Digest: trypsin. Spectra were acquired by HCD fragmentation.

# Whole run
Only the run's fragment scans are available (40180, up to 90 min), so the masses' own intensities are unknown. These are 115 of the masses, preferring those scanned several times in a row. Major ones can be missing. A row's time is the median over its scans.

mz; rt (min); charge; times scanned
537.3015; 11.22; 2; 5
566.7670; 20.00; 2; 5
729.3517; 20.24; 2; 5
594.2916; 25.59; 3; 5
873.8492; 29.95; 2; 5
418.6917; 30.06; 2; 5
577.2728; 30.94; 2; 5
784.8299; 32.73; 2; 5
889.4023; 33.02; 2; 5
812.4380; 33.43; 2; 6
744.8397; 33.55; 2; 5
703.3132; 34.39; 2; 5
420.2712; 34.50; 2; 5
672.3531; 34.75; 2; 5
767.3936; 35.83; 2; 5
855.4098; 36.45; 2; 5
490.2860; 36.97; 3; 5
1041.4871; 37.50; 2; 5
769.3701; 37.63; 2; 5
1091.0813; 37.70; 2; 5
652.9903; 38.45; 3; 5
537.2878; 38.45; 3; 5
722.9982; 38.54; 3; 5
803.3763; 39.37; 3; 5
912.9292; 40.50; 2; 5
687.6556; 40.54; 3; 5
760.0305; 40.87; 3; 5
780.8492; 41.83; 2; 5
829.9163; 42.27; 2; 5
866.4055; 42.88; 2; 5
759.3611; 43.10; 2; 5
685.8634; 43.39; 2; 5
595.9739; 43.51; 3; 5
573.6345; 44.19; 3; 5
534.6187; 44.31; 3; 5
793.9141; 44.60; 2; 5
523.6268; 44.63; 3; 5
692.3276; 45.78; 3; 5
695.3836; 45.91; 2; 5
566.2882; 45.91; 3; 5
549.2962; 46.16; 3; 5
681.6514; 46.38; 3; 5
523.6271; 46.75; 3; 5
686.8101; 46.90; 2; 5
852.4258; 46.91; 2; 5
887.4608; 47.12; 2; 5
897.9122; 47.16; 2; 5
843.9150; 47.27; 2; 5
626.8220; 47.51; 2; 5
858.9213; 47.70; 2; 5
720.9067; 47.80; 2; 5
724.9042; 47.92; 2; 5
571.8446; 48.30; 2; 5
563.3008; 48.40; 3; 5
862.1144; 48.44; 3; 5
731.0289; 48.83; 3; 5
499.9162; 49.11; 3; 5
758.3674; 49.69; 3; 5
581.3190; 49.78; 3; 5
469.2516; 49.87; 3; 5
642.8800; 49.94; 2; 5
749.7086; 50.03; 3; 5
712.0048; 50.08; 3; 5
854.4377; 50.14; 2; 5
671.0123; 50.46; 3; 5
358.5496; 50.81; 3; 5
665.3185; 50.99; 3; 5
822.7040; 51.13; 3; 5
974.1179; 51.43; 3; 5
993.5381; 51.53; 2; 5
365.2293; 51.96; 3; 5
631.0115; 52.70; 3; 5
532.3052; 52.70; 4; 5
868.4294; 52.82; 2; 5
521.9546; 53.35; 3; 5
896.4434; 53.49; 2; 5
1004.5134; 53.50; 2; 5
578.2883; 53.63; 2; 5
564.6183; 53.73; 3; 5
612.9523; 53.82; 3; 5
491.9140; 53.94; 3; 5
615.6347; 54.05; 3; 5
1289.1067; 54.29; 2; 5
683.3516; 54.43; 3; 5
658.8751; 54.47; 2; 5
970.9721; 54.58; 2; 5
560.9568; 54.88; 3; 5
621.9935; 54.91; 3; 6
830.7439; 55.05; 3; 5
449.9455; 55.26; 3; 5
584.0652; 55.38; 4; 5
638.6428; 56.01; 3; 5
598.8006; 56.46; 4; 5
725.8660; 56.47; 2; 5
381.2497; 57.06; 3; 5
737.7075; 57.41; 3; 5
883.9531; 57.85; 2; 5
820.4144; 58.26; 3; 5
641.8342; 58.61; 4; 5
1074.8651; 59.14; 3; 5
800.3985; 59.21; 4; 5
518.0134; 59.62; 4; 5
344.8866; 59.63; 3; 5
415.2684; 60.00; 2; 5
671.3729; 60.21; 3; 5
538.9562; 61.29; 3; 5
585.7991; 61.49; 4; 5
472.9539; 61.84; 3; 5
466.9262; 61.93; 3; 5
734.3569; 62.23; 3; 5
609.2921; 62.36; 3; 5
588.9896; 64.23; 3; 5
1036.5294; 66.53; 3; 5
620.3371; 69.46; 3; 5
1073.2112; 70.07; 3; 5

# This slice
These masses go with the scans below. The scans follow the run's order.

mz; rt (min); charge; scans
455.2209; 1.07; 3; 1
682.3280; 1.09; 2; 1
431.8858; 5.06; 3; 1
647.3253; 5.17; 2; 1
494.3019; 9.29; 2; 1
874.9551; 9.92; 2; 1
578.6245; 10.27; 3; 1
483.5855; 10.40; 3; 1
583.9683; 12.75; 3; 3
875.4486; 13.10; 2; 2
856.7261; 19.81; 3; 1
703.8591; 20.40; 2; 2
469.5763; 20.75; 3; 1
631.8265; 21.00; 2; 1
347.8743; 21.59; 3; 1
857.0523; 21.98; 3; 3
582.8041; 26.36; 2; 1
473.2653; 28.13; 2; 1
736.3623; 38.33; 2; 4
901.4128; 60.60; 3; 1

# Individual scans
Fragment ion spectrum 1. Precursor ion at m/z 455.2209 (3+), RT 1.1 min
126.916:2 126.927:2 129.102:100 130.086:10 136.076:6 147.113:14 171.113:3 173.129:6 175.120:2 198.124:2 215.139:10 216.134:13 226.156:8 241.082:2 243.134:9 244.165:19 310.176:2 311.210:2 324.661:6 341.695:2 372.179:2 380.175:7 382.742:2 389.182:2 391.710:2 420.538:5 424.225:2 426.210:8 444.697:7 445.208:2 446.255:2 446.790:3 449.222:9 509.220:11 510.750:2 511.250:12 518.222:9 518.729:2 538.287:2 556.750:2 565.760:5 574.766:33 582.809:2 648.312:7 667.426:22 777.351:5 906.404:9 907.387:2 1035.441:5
Fragment annotation:
y(1) +K 147.11
y(2) +Y 310.18
y(3) +N 424.23
y(4) +S 511.25
y(5) +H 648.31
y(5)^2+ 324.66
y(6) +E 777.35
y(6)^2+ 389.18
y(7) +E 906.40
y(8) +E 1035.44
y(8)^2+ 518.22
y(9)^2+ +L 574.77
y(10)^3+ +K 426.21
b(2) +SK 216.13
y(1)-H2O 129.10
y(1)-NH3 130.09
y(6)-H2O^2+ 380.18
y(7)-H2O^2+ 444.70
y(8)-H2O^2+ 509.22
y(9)-H2O^2+ 565.76
b(2)-H2O 198.12
b(3)-H2O 311.21
b(9)-H2O^2+ 518.73
precursor-H2O^3+ 449.22
internal-LE-CO 215.14
internal-LE 243.13
internal-LEE 372.18
immonium Y 136.08
ID: SKLEEEHSNYK
Certainty: near certain

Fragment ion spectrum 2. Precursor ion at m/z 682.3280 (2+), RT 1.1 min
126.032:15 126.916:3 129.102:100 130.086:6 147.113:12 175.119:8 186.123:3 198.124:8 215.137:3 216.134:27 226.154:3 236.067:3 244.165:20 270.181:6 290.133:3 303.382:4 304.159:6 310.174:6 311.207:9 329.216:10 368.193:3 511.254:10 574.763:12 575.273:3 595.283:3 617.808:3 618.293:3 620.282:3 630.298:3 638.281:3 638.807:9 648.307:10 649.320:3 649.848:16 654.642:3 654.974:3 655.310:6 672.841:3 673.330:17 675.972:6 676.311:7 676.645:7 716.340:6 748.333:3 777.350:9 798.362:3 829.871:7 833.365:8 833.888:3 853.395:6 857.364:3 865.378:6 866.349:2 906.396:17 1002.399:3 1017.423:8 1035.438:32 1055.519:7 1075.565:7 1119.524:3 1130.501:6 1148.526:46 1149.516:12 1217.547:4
The same neutral mass as scan 1, at another charge and at about the same time. Shared peaks include that scan's y(1), y(2), y(4), y(5), y(6), y(7), y(8) and y(9)^2+.
Fragment annotation:
y(1) +K 147.11
y(2) +Y 310.17
y(4) +SN 511.25
y(5) +H 648.31
y(6) +E 777.35
y(7) +E 906.40
y(8) +E 1035.44
y(9) +L 1148.53
y(9)^2+ 574.76
y(10)^2+ +K 638.81
b(2) +SK 216.13
b(3) +L 329.22
b(6) +EEE 716.34
b(7) +H 853.40
b(10) +SNY 1217.55
y(1)-H2O 129.10
y(1)-NH3 130.09
y(5)-H2O 630.30
y(8)-H2O 1017.42
y(9)-H2O 1130.50
b(2)-H2O 198.12
b(3)-H2O 311.21
precursor-H2O^2+ 673.33
ID: SKLEEEHSNYK
Certainty: near certain

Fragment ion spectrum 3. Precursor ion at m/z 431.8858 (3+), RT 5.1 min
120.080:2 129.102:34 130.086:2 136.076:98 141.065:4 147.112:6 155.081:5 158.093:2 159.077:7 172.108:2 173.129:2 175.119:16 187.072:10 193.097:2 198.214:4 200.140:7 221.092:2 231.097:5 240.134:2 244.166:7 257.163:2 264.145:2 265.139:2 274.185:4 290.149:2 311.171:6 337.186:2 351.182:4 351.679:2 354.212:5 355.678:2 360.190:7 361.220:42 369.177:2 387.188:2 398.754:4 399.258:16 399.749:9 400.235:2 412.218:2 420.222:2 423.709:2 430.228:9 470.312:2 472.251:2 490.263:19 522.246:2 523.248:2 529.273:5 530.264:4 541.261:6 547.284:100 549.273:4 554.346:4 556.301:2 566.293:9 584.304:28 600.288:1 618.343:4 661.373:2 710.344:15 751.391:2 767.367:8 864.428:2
Fragment annotation:
y(1) +R 175.12
y(2) +V 274.19
y(3) +S 361.22
y(4) +E 490.26
y(5) +G 547.28
y(6) +Y 710.34
y(6)^2+ 355.68
y(7) +G 767.37
y(8) +P 864.43
b(2) +AK 200.14
b(4) +TE 430.23
b(5)^2+ +P 264.15
b(6) +G 584.30
y(1)-NH3 158.09
y(2)-NH3 257.16
y(3)-H2O^2+ 172.11
y(4)-H2O 472.25
y(5)-H2O 529.27
y(5)-NH3 530.26
y(5)-H2O^2+ 265.14
y(8)-H2O^2+ 423.71
b(4)-H2O 412.22
b(6)-H2O 566.29
internal-PG 155.08
internal-GE-CO 159.08
internal-GE 187.07
internal-GY-CO 193.10
internal-GY 221.09
internal-TE 231.10
immonium Y 136.08
ID: AKTEPGYGESVR
Certainty: near certain

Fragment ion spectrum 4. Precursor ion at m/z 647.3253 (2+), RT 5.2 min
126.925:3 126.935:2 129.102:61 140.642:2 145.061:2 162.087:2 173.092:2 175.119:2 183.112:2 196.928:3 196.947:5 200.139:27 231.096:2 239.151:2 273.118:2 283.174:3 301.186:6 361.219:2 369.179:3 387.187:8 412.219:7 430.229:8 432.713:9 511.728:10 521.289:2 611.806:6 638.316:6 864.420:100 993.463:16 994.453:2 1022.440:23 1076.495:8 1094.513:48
Same neutral mass as scan 3, at another charge and at about the same time. The peaks in common include scan 3's b(2), b(4), y(1), y(3) and y(8).
Fragment annotation:
y(1) +R 175.12
y(3) +SV 361.22
y(8) 864.42
y(8)^2+ 432.71
y(9) +E 993.46
y(10) +T 1094.51
y(11)^2+ +K 611.81
b(2) +AK 200.14
b(3) +T 301.19
b(4) +E 430.23
y(10)-H2O 1076.50
b(2)-NH3 183.11
b(3)-H2O 283.17
b(4)-H2O 412.22
precursor-H2O^2+ 638.32
internal-TE 231.10
ID: AKTEPGYGESVR
Certainty: near certain

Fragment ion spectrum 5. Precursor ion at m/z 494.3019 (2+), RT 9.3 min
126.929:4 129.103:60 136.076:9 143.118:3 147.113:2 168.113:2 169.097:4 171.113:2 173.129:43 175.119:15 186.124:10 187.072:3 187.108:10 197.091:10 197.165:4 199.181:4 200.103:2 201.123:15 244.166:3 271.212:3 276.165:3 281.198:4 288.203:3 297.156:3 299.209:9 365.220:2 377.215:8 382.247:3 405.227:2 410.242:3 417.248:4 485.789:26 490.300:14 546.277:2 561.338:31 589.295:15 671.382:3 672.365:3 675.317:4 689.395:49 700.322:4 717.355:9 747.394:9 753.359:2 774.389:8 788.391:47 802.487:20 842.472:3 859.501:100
Fragment annotation:
y(1) +R 175.12
y(2) +T 276.17
y(3) +T 377.22
y(4) +L 490.30
y(5) +A 561.34
y(6) +Q 689.40
y(7) +I 802.49
y(8) +G 859.50
b(2) +KG 186.12
b(3) +I 299.21
y(6)-H2O 671.38
y(6)-NH3 672.37
y(8)-NH3 842.47
b(2)-H2O 168.11
b(2)-NH3 169.10
b(3)-H2O 281.20
b(4)-NH3 410.24
a(3) 271.21
precursor-NH3^2+ 485.79
internal-GI-CO 143.12
internal-GI 171.11
internal-QA 200.10
ID: KGIQALTTR
Certainty: near certain

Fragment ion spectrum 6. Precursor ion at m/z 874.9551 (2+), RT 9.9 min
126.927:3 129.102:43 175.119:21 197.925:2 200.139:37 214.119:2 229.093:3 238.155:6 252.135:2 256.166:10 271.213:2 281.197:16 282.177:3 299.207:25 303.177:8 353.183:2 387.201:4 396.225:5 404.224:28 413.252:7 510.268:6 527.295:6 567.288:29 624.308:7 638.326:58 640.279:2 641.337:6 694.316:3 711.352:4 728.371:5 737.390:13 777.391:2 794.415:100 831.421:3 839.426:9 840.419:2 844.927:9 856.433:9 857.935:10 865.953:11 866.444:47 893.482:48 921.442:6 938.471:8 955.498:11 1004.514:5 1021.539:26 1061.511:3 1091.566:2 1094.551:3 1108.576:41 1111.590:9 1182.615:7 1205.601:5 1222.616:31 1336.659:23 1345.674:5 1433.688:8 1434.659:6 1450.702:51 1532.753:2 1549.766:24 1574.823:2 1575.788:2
Fragment annotation:
y(1) +R 175.12
y(2) +Q 303.18
y(3) +T 404.22
y(4) +Y 567.29
y(5) +A 638.33
y(6) +V 737.39
y(7) +G 794.42
y(8) +V 893.48
y(9) +Q 1021.54
y(10) +S 1108.58
y(11) +N 1222.62
y(12) +N 1336.66
y(13) +N 1450.70
y(14) +V 1549.77
y(15)^2+ +K 839.43
b(2) +AK 200.14
b(3) +V 299.21
b(4) +N 413.25
b(5) +N 527.30
b(6) +N 641.34
b(7) +S 728.37
b(8) +Q 856.43
b(9) +V 955.50
b(11) +GV 1111.59
b(12) +A 1182.62
b(13) +Y 1345.67
y(3)-NH3 387.20
y(7)-NH3 777.39
y(9)-NH3 1004.51
y(11)-NH3 1205.60
y(13)-NH3 1433.69
y(14)-NH3 1532.75
b(3)-H2O 281.20
b(3)-NH3 282.18
b(4)-NH3 396.23
b(5)-NH3 510.27
b(6)-NH3 624.31
b(7)-NH3 711.35
b(9)-NH3 938.47
b(11)-NH3 1094.55
a(3) 271.21
precursor-H2O^2+ 865.95
precursor-NH3^2+ 866.44
internal-VN 214.12
internal-NN 229.09
internal-VGV 256.17
ID: AKVNNNSQVGVAYTQR
Certainty: near certain

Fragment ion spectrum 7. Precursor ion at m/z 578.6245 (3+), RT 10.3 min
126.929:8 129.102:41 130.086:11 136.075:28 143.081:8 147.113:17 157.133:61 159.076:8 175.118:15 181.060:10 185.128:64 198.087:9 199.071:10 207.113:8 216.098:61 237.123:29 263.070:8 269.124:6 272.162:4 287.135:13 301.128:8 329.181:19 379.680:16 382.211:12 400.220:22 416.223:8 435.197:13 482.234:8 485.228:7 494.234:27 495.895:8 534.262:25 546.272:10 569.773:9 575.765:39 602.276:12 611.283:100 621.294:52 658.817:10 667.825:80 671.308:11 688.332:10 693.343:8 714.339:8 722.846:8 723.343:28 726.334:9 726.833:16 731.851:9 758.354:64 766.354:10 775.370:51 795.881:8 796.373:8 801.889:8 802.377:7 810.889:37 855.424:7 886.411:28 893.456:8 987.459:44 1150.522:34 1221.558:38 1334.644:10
Fragment annotation:
y(1) +R 175.12
y(5) 534.26
y(6) +S 621.29
y(7) +H 758.35
y(7)^2+ 379.68
y(8) +Q 886.41
y(9) +T 987.46
y(9)^2+ 494.23
y(10) +Y 1150.52
y(10)^2+ 575.77
y(11) +A 1221.56
y(11)^2+ 611.28
y(12) +I 1334.64
y(12)^2+ 667.83
y(13)^2+ +Q 731.85
y(14)^2+ +S 775.37
y(15)^2+ +A 810.89
b(2) +IA 185.13
b(3) +S 272.16
b(4) +Q 400.22
y(8)-NH3^2+ 435.20
y(9)-H2O^2+ 485.23
y(11)-H2O^2+ 602.28
y(12)-H2O^2+ 658.82
y(13)-H2O^2+ 722.85
y(13)-NH3^2+ 723.34
y(15)-H2O^2+ 801.89
y(15)-NH3^2+ 802.38
b(4)-H2O 382.21
a(2) 157.13
internal-AS 159.08
internal-SQ-H2O 198.09
internal-SQ 216.10
internal-ASQ-H2O 269.12
internal-ASQ 287.14
internal-SQI 329.18
immonium Y 136.08
ID: IASQIAYTQHSSGQSR
Certainty: near certain

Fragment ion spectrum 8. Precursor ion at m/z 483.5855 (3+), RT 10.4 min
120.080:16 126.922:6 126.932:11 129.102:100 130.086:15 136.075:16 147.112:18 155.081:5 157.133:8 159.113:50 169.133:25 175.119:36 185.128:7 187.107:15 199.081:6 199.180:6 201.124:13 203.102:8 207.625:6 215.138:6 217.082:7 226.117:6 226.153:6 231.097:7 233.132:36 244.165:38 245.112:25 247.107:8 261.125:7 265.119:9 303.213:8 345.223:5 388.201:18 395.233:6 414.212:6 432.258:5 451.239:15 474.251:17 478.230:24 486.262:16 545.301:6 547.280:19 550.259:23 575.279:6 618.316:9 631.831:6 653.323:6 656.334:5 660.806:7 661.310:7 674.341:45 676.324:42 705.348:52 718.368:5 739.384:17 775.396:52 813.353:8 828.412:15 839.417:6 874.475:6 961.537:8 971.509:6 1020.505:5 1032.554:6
Fragment annotation:
y(1) +R 175.12
y(2) +K 303.21
y(3) +E 432.26
y(4) +D 547.28
y(5) +E 676.32
y(6) +V 775.40
y(6)^2+ 388.20
y(7) +V 874.48
y(8) +P 971.51
y(8)^2+ 486.26
b(4) 478.23
b(5) +P 575.28
b(6) +V 674.34
y(3)-H2O^2+ 207.63
b(6)-H2O 656.33
immonium F 120.08
ID: KFSDPVVEDEKR
Certainty: near certain

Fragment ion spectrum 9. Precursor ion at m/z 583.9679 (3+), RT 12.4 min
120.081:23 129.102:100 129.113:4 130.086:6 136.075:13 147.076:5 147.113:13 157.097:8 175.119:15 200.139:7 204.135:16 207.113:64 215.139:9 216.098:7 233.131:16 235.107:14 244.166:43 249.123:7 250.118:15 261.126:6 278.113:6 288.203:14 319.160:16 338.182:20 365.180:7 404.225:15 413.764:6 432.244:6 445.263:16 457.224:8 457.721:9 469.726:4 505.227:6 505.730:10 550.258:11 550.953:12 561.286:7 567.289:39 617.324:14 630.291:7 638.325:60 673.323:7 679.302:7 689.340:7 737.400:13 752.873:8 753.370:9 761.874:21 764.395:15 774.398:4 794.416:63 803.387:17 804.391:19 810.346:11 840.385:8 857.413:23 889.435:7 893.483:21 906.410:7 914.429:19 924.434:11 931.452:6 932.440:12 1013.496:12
Fragment annotation:
y(1) +R 175.12
y(3) +TQ 404.23
y(4) +Y 567.29
y(5) +A 638.33
y(6) +V 737.40
y(7) +G 794.42
y(8) +V 893.48
b(2) +AK 200.14
b(7)^2+ 365.18
b(8) +Q 857.41
b(10) +VG 1013.50
y(4)-NH3 550.26
b(8)-NH3 840.39
immonium R 129.11
immonium Y 136.08
ID: AKVNN(deam)NSQVGVAYTQR
Certainty: long shot
Other contenders: AKVN(deam)NNSQVGVAYTQR - long shot; AKVNNN(deam)SQVGVAYTQR - long shot
The doubt is over which residue is modified.

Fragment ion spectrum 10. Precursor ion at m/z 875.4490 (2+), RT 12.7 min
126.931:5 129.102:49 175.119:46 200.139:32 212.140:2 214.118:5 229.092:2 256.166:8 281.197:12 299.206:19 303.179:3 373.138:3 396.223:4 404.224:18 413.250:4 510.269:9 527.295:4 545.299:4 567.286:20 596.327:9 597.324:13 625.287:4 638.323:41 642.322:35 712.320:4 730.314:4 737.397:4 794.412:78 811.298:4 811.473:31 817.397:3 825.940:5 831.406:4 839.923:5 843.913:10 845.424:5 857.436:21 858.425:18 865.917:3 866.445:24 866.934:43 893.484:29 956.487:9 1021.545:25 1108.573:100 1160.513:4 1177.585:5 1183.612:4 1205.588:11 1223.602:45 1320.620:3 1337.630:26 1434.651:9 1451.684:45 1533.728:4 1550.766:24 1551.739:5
Compared with scan 6, the neutral mass is about 0.99 Da heavier. Recurring here: that scan's y(3), y(4), y(5), y(6), y(7), y(8), y(9) and y(10). Moved by the same mass: scan 6's b(6) to 642.32, b(9) to 956.49, b(12) to 1183.61, y(11) to 1223.60, y(12) to 1337.63.
Fragment annotation:
y(1) +R 175.12
y(2) +Q 303.18
y(3) +T 404.22
y(4) +Y 567.29
y(5) +A 638.32
y(6) +V 737.40
y(7) +G 794.41
y(8) +V 893.48
y(9) +Q 1021.55
y(10) +S 1108.57
y(11) +N(deam) 1223.60
y(12) +N 1337.63
y(13) +N 1451.68
y(14) +V 1550.77
y(15)^2+ +K 839.92
b(2) +AK 200.14
b(3) +V 299.21
b(4) +N 413.25
b(5) +N 527.30
b(6) +N(deam) 642.32
b(9) +SQV 956.49
b(12) +GVA 1183.61
y(11)-H2O 1205.59
y(12)-NH3 1320.62
y(13)-NH3 1434.65
y(14)-NH3 1533.73
y(15)-NH3^2+ 831.41
b(3)-H2O 281.20
b(4)-NH3 396.22
b(5)-NH3 510.27
b(6)-NH3 625.29
b(7)-NH3 712.32
precursor-H2O^2+ 866.45
precursor-NH3^2+ 866.93
internal-VN 214.12
internal-NN 229.09
internal-VGV 256.17
ID: AKVNNN(deam)SQVGVAYTQR
Certainty: near certain

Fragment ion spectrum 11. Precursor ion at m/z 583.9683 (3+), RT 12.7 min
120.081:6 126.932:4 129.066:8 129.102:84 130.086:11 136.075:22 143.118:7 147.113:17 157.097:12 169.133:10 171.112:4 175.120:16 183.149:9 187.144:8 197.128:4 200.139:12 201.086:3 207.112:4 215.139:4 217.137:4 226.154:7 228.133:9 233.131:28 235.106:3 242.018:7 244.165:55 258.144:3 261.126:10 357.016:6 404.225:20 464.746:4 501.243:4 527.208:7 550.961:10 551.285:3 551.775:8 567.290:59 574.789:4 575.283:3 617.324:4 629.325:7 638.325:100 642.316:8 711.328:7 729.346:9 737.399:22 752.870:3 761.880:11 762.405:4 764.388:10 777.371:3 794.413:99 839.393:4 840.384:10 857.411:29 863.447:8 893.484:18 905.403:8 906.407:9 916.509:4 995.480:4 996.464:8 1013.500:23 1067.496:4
Fragment annotation:
y(1) +R 175.12
y(3) +TQ 404.23
y(4) +Y 567.29
y(5) +A 638.33
y(6) +V 737.40
y(7) +G 794.41
y(8) +V 893.48
b(2) +AK 200.14
b(6) 642.32
b(7) +S 729.35
b(8) +Q 857.41
b(10) +VG 1013.50
b(8)-H2O 839.39
b(8)-NH3 840.38
b(10)-H2O 995.48
b(10)-NH3 996.46
internal-VG-CO 129.10
internal-VA-CO 143.12
internal-VG 157.10
internal-VA 171.11
internal-AY-CO 207.11
internal-QV 228.13
internal-AY 235.11
immonium Y 136.08
ID: AKVNNN(deam)SQVGVAYTQR
Certainty: long shot
Other contenders: AKVNN(deam)NSQVGVAYTQR - long shot; AKVN(deam)NNSQVGVAYTQR - long shot
The doubt is over which residue is modified.

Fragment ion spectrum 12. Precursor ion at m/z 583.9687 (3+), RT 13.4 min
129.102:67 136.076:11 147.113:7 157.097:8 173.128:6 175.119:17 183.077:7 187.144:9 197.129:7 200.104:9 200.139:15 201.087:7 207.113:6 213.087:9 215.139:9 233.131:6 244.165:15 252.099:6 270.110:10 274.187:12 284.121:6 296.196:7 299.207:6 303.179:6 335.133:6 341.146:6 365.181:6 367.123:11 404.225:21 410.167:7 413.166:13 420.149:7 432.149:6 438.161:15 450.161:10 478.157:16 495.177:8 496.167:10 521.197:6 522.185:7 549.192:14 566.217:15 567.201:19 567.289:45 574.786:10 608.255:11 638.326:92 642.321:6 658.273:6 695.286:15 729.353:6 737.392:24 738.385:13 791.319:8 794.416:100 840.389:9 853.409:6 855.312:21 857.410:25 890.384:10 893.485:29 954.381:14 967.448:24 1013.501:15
Fragment annotation:
y(1) +R 175.12
y(2) +Q 303.18
y(3) +T 404.23
y(4) +Y 567.29
y(5) +A 638.33
y(6) +V 737.39
y(7) +G 794.42
y(8) +V 893.49
b(2) +AK 200.14
b(3) +V 299.21
b(6) +NN(deam)N 642.32
b(7) +S 729.35
b(7)^2+ 365.18
b(8) +Q 857.41
b(10) +VG 1013.50
b(8)-NH3 840.39
internal-VG-CO 129.10
internal-VG 157.10
immonium Y 136.08
ID: AKVNN(deam)NSQVGVAYTQR
Certainty: long shot
Other contenders: AKVNNN(deam)SQVGVAYTQR - long shot; AKVN(deam)NNSQVGVAYTQR - long shot
The doubt is over which residue is modified.

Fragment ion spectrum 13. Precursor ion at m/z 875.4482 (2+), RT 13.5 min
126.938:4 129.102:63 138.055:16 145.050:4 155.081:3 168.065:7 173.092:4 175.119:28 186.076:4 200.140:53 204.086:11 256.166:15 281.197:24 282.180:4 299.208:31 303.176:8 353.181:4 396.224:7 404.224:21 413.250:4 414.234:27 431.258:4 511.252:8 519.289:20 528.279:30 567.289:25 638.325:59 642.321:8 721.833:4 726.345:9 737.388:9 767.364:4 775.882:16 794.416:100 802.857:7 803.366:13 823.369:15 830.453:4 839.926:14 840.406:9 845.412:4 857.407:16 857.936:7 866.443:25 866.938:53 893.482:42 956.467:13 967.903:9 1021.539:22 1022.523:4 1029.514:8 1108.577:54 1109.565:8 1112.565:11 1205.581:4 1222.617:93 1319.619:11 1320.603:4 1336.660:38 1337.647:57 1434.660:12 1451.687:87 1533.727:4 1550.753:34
The same precursor as scan 10. A modification may sit on another residue here, which would move the fragments between the two sites. The peaks in common include scan 10's y(7), y(8), y(9), y(10), y(12), y(13), y(14) and y(15)^2+.
Fragment annotation:
y(1) +R 175.12
y(2) +Q 303.18
y(3) +T 404.22
y(4) +Y 567.29
y(5) +A 638.33
y(6) +V 737.39
y(7) +G 794.42
y(8) +V 893.48
y(9) +Q 1021.54
y(10) +S 1108.58
y(11) +N 1222.62
y(12) +N(deam) 1337.65
y(13) +N 1451.69
y(13)^2+ 726.35
y(14) +V 1550.75
y(14)^2+ 775.88
y(15)^2+ +K 839.93
b(2) +AK 200.14
b(3) +V 299.21
b(4) +N 413.25
b(5) +N(deam) 528.28
b(6) +N 642.32
b(8) +SQ 857.41
b(9) +V 956.47
b(11) +GV 1112.57
y(11)-NH3 1205.58
y(12)-H2O 1319.62
y(12)-NH3 1320.60
y(13)-NH3 1434.66
y(14)-NH3 1533.73
y(14)-NH3^2+ 767.36
b(3)-H2O 281.20
b(3)-NH3 282.18
b(4)-NH3 396.22
b(5)-NH3 511.25
precursor-H2O^2+ 866.44
precursor-NH3^2+ 866.94
internal-VGV 256.17
ID: AKVNN(deam)NSQVGVAYTQR
Certainty: likely
Other contenders: AKVN(deam)NNSQVGVAYTQR - long shot
The doubt is over which residue is modified.

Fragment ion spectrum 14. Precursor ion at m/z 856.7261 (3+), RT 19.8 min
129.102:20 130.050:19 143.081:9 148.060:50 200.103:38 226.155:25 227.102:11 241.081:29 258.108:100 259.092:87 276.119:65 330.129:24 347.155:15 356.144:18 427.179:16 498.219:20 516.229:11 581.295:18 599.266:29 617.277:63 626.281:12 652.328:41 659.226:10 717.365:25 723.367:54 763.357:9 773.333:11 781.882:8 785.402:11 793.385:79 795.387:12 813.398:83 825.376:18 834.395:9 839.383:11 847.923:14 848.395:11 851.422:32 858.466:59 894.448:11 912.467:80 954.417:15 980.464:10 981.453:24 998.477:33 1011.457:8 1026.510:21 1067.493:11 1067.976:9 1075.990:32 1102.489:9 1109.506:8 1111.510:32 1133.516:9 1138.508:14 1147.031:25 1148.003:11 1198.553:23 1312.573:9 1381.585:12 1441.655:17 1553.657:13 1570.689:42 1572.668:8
Fragment annotation:
y(1) +E 148.06
y(2) +Q 276.12
y(3) +A 347.16
y(7) 773.33
y(9) +PK 998.48
b(4) 516.23
b(5) +T 617.28
b(7) +PV 813.40
b(8) +V 912.47
b(9) +N 1026.51
b(11) +GD 1198.55
b(14) +GGE 1441.66
b(15) +E 1570.69
b(20)^2+ 1075.99
b(21)^2+ +A 1111.51
b(22)^2+ +A 1147.03
y(1)-H2O 130.05
y(2)-H2O 258.11
y(2)-NH3 259.09
y(3)-NH3 330.13
y(9)-H2O 980.46
y(9)-NH3 981.45
y(10)-H2O 1109.51
b(4)-H2O 498.22
b(5)-H2O 599.27
b(7)-H2O 795.39
b(8)-H2O 894.45
b(15)-NH3 1553.66
b(16)-H2O^2+ 825.38
b(22)-NH3^2+ 1138.51
a(7) 785.40
internal-AA 143.08
internal-AQ 200.10
internal-PK 226.16
internal-EP 227.10
internal-EEP 356.14
internal-PEEA 427.18
internal-PKPEE 581.30
internal-PEEAAQ 626.28
internal-PKPEEA 652.33
ID: KEEETPVVNGDGGEEPKPEEAAQE
Certainty: near certain

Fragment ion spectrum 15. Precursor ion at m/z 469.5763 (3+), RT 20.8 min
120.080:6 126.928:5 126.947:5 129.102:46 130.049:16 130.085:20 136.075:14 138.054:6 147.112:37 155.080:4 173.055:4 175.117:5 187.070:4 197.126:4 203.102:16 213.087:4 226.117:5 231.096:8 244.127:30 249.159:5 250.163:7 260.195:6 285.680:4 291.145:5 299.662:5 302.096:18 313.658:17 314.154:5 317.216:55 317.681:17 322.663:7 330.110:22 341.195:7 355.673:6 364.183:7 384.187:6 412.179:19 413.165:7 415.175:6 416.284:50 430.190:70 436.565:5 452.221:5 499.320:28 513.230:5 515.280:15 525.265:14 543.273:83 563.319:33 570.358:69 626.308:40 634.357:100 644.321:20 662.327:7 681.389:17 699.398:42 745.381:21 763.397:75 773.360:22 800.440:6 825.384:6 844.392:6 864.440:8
Fragment annotation:
y(1) +K 147.11
y(2) +L 260.20
y(3) +G 317.22
y(4) +V 416.28
y(5) +M(ox) 563.32
y(6) +A 634.36
y(6)^2+ 317.68
y(7) +E 763.40
y(8) +T 864.44
b(2) +KD 244.13
b(4) +GE 430.19
b(5) +L 543.27
b(6) +T 644.32
b(6)^2+ 322.66
b(7) +E 773.36
b(8) +A 844.39
y(1)-H2O 129.10
y(1)-NH3 130.09
y(5)-CH4SO 499.32
y(6)-CH4SO 570.36
y(6)-CH4SO^2+ 285.68
y(7)-CH4SO 699.40
y(7)-H2O 745.38
b(2)-H2O 226.12
b(4)-H2O 412.18
b(4)-NH3 413.17
b(5)-H2O 525.27
b(6)-H2O 626.31
b(6)-H2O^2+ 313.66
b(6)-NH3^2+ 314.15
a(5) 515.28
internal-DG 173.06
internal-GE 187.07
internal-TE-CO 203.10
internal-TE-H2O 213.09
internal-TE 231.10
internal-DGE 302.10
ID: KDGELTEAM(ox)VGLK
Certainty: near certain

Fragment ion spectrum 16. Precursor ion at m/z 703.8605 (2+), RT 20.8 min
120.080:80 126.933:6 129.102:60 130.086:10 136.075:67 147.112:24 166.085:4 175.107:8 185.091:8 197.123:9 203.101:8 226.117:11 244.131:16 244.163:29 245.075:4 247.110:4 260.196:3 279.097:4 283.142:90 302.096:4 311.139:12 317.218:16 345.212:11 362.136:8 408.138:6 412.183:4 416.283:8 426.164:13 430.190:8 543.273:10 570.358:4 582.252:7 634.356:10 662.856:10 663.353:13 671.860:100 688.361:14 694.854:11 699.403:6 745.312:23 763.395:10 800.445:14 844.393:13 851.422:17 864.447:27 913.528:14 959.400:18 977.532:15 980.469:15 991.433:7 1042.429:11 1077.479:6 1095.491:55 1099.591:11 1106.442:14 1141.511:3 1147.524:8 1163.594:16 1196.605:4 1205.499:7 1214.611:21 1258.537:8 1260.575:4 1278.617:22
The same neutral mass as scan 15, in a different charge state and at about the same time. The peaks in common include scan 15's b(8), y(1), y(2), y(3), y(4), y(6), y(7) and y(8).
Fragment annotation:
y(1) +K 147.11
y(2) +L 260.20
y(3) +G 317.22
y(4) +V 416.28
y(6) +AM(ox) 634.36
y(7) +E 763.40
y(8) +T 864.45
y(9) +L 977.53
y(11) +GE 1163.59
y(12) +D 1278.62
b(2) +KD 244.13
b(4) +GE 430.19
b(5) +L 543.27
b(8) +TEA 844.39
b(9) +M(ox) 991.43
b(11) +VG 1147.52
y(1)-H2O 129.10
y(1)-NH3 130.09
y(6)-CH4SO 570.36
y(7)-CH4SO 699.40
y(8)-CH4SO 800.45
y(9)-CH4SO 913.53
y(11)-CH4SO 1099.59
b(2)-H2O 226.12
b(3)-H2O 283.14
b(4)-H2O 412.18
b(12)-CH4SO 1196.61
precursor-CH4SO^2+ 671.86
precursor-H2O^2+ 694.85
internal-DGE 302.10
ID: KDGELTEAM(ox)VGLK
Certainty: near certain

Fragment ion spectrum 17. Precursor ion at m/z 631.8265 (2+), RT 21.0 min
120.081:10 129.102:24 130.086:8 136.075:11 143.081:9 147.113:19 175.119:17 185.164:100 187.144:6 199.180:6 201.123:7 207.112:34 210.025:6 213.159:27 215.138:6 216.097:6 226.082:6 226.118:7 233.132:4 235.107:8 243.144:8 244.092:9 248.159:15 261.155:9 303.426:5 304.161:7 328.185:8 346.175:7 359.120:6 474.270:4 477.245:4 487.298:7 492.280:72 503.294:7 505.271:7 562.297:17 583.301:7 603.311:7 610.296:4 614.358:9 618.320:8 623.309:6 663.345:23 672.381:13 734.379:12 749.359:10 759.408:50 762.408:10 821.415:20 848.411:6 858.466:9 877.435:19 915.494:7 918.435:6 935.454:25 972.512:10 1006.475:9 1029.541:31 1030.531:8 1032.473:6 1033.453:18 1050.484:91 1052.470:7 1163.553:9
Fragment annotation:
y(1) +K 147.11
y(2) +T 248.16
y(4) +PF 492.28
y(6) +NQ 734.38
y(7) +S 821.42
y(8) +N 935.45
y(9) +D 1050.48
b(2) +VL 213.16
b(3) +D 328.19
y(1)-H2O 129.10
y(1)-NH3 130.09
y(4)-H2O 474.27
y(5)-NH3 603.31
y(8)-NH3 918.44
y(9)-H2O 1032.47
y(9)-NH3 1033.45
a(2) 185.16
precursor-NH3^2+ 623.31
internal-QP 226.12
internal-PFT 346.18
immonium F 120.08
ID: VLDNSNQPFTK
Certainty: very likely

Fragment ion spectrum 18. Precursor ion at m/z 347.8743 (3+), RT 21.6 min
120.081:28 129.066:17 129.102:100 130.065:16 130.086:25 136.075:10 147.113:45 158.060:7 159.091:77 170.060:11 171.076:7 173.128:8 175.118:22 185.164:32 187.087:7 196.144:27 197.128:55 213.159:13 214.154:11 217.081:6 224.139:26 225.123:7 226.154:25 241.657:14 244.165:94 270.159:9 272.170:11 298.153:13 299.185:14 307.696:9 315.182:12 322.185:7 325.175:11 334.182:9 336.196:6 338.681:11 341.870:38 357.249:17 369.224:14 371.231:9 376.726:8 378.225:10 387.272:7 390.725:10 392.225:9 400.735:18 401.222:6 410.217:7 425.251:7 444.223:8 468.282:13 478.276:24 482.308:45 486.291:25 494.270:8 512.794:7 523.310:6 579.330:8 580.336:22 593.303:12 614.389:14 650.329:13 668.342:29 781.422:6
Fragment annotation:
y(1) +K 147.11
y(2) +P 244.17
y(3) +L 357.25
y(4) +E 486.29
y(5) +K 614.39
y(5)^2+ 307.70
y(6)^2+ +W 400.74
y(1)-H2O 129.10
y(1)-NH3 130.09
y(2)-H2O 226.15
y(4)-H2O 468.28
y(5)-NH3^2+ 299.19
y(6)-NH3^2+ 392.23
b(2)-H2O 224.14
b(2)-NH3 225.12
b(3)-H2O 410.22
b(5)-NH3 668.34
b(5)-H2O^2+ 334.18
b(6)-NH3 781.42
b(6)-H2O^2+ 390.73
a(2) 214.15
precursor-H2O^3+ 341.87
internal-WK 315.18
internal-WKE 444.22
immonium W 159.09
ID: QIWKELPK
Certainty: near certain

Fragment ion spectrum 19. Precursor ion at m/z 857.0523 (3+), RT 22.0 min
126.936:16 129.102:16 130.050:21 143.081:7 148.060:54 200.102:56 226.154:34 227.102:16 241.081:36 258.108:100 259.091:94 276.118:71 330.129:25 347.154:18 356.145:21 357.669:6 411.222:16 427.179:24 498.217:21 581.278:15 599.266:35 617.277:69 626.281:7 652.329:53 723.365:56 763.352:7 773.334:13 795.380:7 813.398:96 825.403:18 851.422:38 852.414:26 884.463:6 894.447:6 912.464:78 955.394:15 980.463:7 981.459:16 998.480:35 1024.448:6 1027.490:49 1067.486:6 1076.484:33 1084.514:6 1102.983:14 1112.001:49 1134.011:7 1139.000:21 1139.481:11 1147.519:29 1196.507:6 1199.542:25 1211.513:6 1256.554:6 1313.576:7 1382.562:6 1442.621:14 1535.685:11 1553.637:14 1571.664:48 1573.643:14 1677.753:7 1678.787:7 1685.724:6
Relative to scan 14, the neutral mass is about 0.98 Da heavier. The peaks in common include that scan's b(5), b(7), b(8), y(1), y(2), y(3), y(7) and y(9). Shifted by that mass, divided by the ion's charge: scan 14's b(9) to 1027.49, b(11) to 1199.54, b(14) to 1442.62, b(15) to 1571.66, b(20)^2+ to 1076.48.
Fragment annotation:
y(1) +E 148.06
y(2) +Q 276.12
y(3) +A 347.15
y(7) 773.33
y(9) +PK 998.48
b(5) 617.28
b(6)^2+ +P 357.67
b(7) +V 813.40
b(8) +V 912.46
b(9) +N(deam) 1027.49
b(10) +G 1084.51
b(11) +D 1199.54
b(12) +G 1256.55
b(13) +G 1313.58
b(14) +E 1442.62
b(15) +E 1571.66
b(20)^2+ 1076.48
b(21)^2+ +A 1112.00
b(22)^2+ +A 1147.52
y(1)-H2O 130.05
y(2)-H2O 258.11
y(2)-NH3 259.09
y(3)-NH3 330.13
y(9)-H2O 980.46
y(9)-NH3 981.46
b(4)-H2O 498.22
b(5)-H2O 599.27
b(7)-H2O 795.38
b(8)-H2O 894.45
b(10)-NH3 1067.49
b(15)-H2O 1553.64
b(21)-H2O^2+ 1102.98
b(22)-NH3^2+ 1139.00
internal-AA 143.08
internal-AQ 200.10
internal-PK 226.15
internal-EP 227.10
internal-EEP 356.15
internal-PVVN(deam) 411.22
internal-PEEA 427.18
internal-PEEAAQ 626.28
internal-PKPEEA 652.33
ID: KEEETPVVN(deam)GDGGEEPKPEEAAQE
Certainty: near certain

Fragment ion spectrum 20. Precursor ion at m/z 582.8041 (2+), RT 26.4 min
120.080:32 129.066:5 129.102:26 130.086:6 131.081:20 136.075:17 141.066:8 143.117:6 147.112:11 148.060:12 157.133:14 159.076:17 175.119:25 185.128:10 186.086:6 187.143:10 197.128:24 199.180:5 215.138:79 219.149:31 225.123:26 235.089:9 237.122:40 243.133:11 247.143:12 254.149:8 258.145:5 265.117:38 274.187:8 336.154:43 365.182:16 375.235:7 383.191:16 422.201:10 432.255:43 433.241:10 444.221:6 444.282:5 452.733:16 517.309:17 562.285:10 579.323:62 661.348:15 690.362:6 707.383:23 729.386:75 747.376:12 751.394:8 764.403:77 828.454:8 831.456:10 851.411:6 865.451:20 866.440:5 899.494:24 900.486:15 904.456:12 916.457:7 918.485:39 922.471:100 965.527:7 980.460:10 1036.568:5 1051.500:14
Fragment annotation:
y(1) +R 175.12
y(2) +V 274.19
y(3) +T 375.24
y(4) +G 432.26
y(5) +F 579.32
y(6) +Q 707.38
y(7) +G 764.40
y(8) +T 865.45
y(9) +G 922.47
b(2) +EL 243.13
y(6)-NH3 690.36
y(7)-NH3 747.38
y(9)-H2O 904.46
y(9)-H2O^2+ 452.73
b(2)-H2O 225.12
b(4)-H2O 383.19
a(2) 215.14
internal-GT-CO 131.08
internal-GT-H2O 141.07
internal-GT 159.08
internal-GQ 186.09
internal-GTV 258.15
immonium F 120.08
ID: ELGTGQFGTVR
Certainty: near certain
Probably mixed in: VFSGLVETGQK, 2+, precursor 582.82. Ions: y(1) 147.11, b(2) 247.14, y(4) 433.24, y(5) 562.29, y(6) 661.35, y(8) 831.46, y(9) 918.49

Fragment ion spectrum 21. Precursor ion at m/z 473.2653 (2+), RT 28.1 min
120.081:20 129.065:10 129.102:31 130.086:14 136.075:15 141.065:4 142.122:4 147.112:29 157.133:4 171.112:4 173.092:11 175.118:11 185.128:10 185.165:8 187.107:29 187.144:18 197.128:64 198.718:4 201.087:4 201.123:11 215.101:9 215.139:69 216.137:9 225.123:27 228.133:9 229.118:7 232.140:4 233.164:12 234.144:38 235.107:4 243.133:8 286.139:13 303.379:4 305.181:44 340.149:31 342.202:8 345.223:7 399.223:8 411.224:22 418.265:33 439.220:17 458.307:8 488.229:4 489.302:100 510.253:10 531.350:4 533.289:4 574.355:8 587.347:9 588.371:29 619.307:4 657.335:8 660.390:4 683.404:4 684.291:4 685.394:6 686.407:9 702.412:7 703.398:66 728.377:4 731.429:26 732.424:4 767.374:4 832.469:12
Fragment annotation:
y(1) +K 147.11
y(2) +S 234.14
y(3) +A 305.18
y(4) +L 418.27
y(5) +A 489.30
y(6) +V 588.37
y(7) +D 703.40
b(2) +EL 243.13
y(1)-H2O 129.10
y(1)-NH3 130.09
y(4)-NH3^2+ 201.12
b(2)-H2O 225.12
b(3)-H2O 340.15
b(4)-H2O 439.22
b(5)-H2O 510.25
a(2) 215.14
internal-AL-CO 157.13
internal-VA 171.11
internal-AL 185.13
internal-DV-CO 187.11
internal-DV 215.10
internal-LD 229.12
internal-DVA 286.14
internal-LDVA 399.22
ID: ELDVALASK
Certainty: near certain

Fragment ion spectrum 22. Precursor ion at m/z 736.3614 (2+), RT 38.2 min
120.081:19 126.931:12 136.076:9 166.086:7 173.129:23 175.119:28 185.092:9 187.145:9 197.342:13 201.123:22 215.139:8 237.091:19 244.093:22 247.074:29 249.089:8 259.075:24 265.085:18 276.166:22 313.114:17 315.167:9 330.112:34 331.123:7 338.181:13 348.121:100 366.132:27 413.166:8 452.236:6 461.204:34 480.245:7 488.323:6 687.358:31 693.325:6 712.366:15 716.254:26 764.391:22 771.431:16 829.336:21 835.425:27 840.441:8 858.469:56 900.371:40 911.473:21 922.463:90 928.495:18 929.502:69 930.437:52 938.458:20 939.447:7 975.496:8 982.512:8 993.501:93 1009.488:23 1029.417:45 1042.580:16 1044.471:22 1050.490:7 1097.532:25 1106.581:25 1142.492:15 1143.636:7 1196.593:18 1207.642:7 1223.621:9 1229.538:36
Fragment annotation: none made
ID: unknown

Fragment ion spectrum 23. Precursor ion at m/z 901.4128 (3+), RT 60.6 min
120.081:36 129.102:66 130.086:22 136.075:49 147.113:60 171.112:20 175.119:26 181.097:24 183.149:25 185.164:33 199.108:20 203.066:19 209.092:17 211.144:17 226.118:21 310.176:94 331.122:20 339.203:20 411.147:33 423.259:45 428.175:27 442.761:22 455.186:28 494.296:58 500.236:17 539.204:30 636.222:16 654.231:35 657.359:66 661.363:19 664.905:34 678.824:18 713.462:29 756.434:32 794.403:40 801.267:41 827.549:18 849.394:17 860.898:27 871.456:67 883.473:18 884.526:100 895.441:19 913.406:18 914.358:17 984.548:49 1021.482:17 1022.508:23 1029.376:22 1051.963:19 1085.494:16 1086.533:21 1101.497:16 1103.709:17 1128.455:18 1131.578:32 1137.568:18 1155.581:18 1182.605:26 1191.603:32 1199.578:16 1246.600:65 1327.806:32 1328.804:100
Fragment annotation:
y(1) +R 175.12
y(4) +GC(cam)M(ox) 539.20
y(8) 913.41
y(10) +TA 1085.49
y(19)^2+ 1051.96
y(20)^2+ +V 1101.50
b(2) +TP 199.11
b(5) +TEA 500.24
b(2)-H2O 181.10
a(2) 171.11
immonium F 120.08
ID: TPTEAVGNNFFHSDVTAGGFIGC(cam)M(ox)R with an M+1 precursor
Certainty: very likely

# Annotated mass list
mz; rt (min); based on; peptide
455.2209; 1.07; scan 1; SKLEEEHSNYK
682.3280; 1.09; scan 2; SKLEEEHSNYK
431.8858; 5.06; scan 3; AKTEPGYGESVR
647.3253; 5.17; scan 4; AKTEPGYGESVR
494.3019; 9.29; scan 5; KGIQALTTR
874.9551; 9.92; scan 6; AKVNNNSQVGVAYTQR
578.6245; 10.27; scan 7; IASQIAYTQHSSGQSR
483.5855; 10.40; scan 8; KFSDPVVEDEKR
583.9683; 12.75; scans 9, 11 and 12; AKVNN(deam)NSQVGVAYTQR (site uncertain)
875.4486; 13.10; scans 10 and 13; AKVNNN(deam)SQVGVAYTQR
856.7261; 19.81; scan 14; KEEETPVVNGDGGEEPKPEEAAQE
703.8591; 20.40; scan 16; KDGELTEAM(ox)VGLK
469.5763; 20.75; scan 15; KDGELTEAM(ox)VGLK
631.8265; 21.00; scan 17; VLDNSNQPFTK
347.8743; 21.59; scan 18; QIWKELPK
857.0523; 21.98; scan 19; KEEETPVVN(deam)GDGGEEPKPEEAAQE
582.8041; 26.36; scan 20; ELGTGQFGTVR
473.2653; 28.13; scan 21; ELDVALASK
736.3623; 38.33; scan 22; not assigned
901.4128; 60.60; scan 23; TPTEAVGNNFFHSDVTAGGFIGC(cam)M(ox)R with an M+1 precursor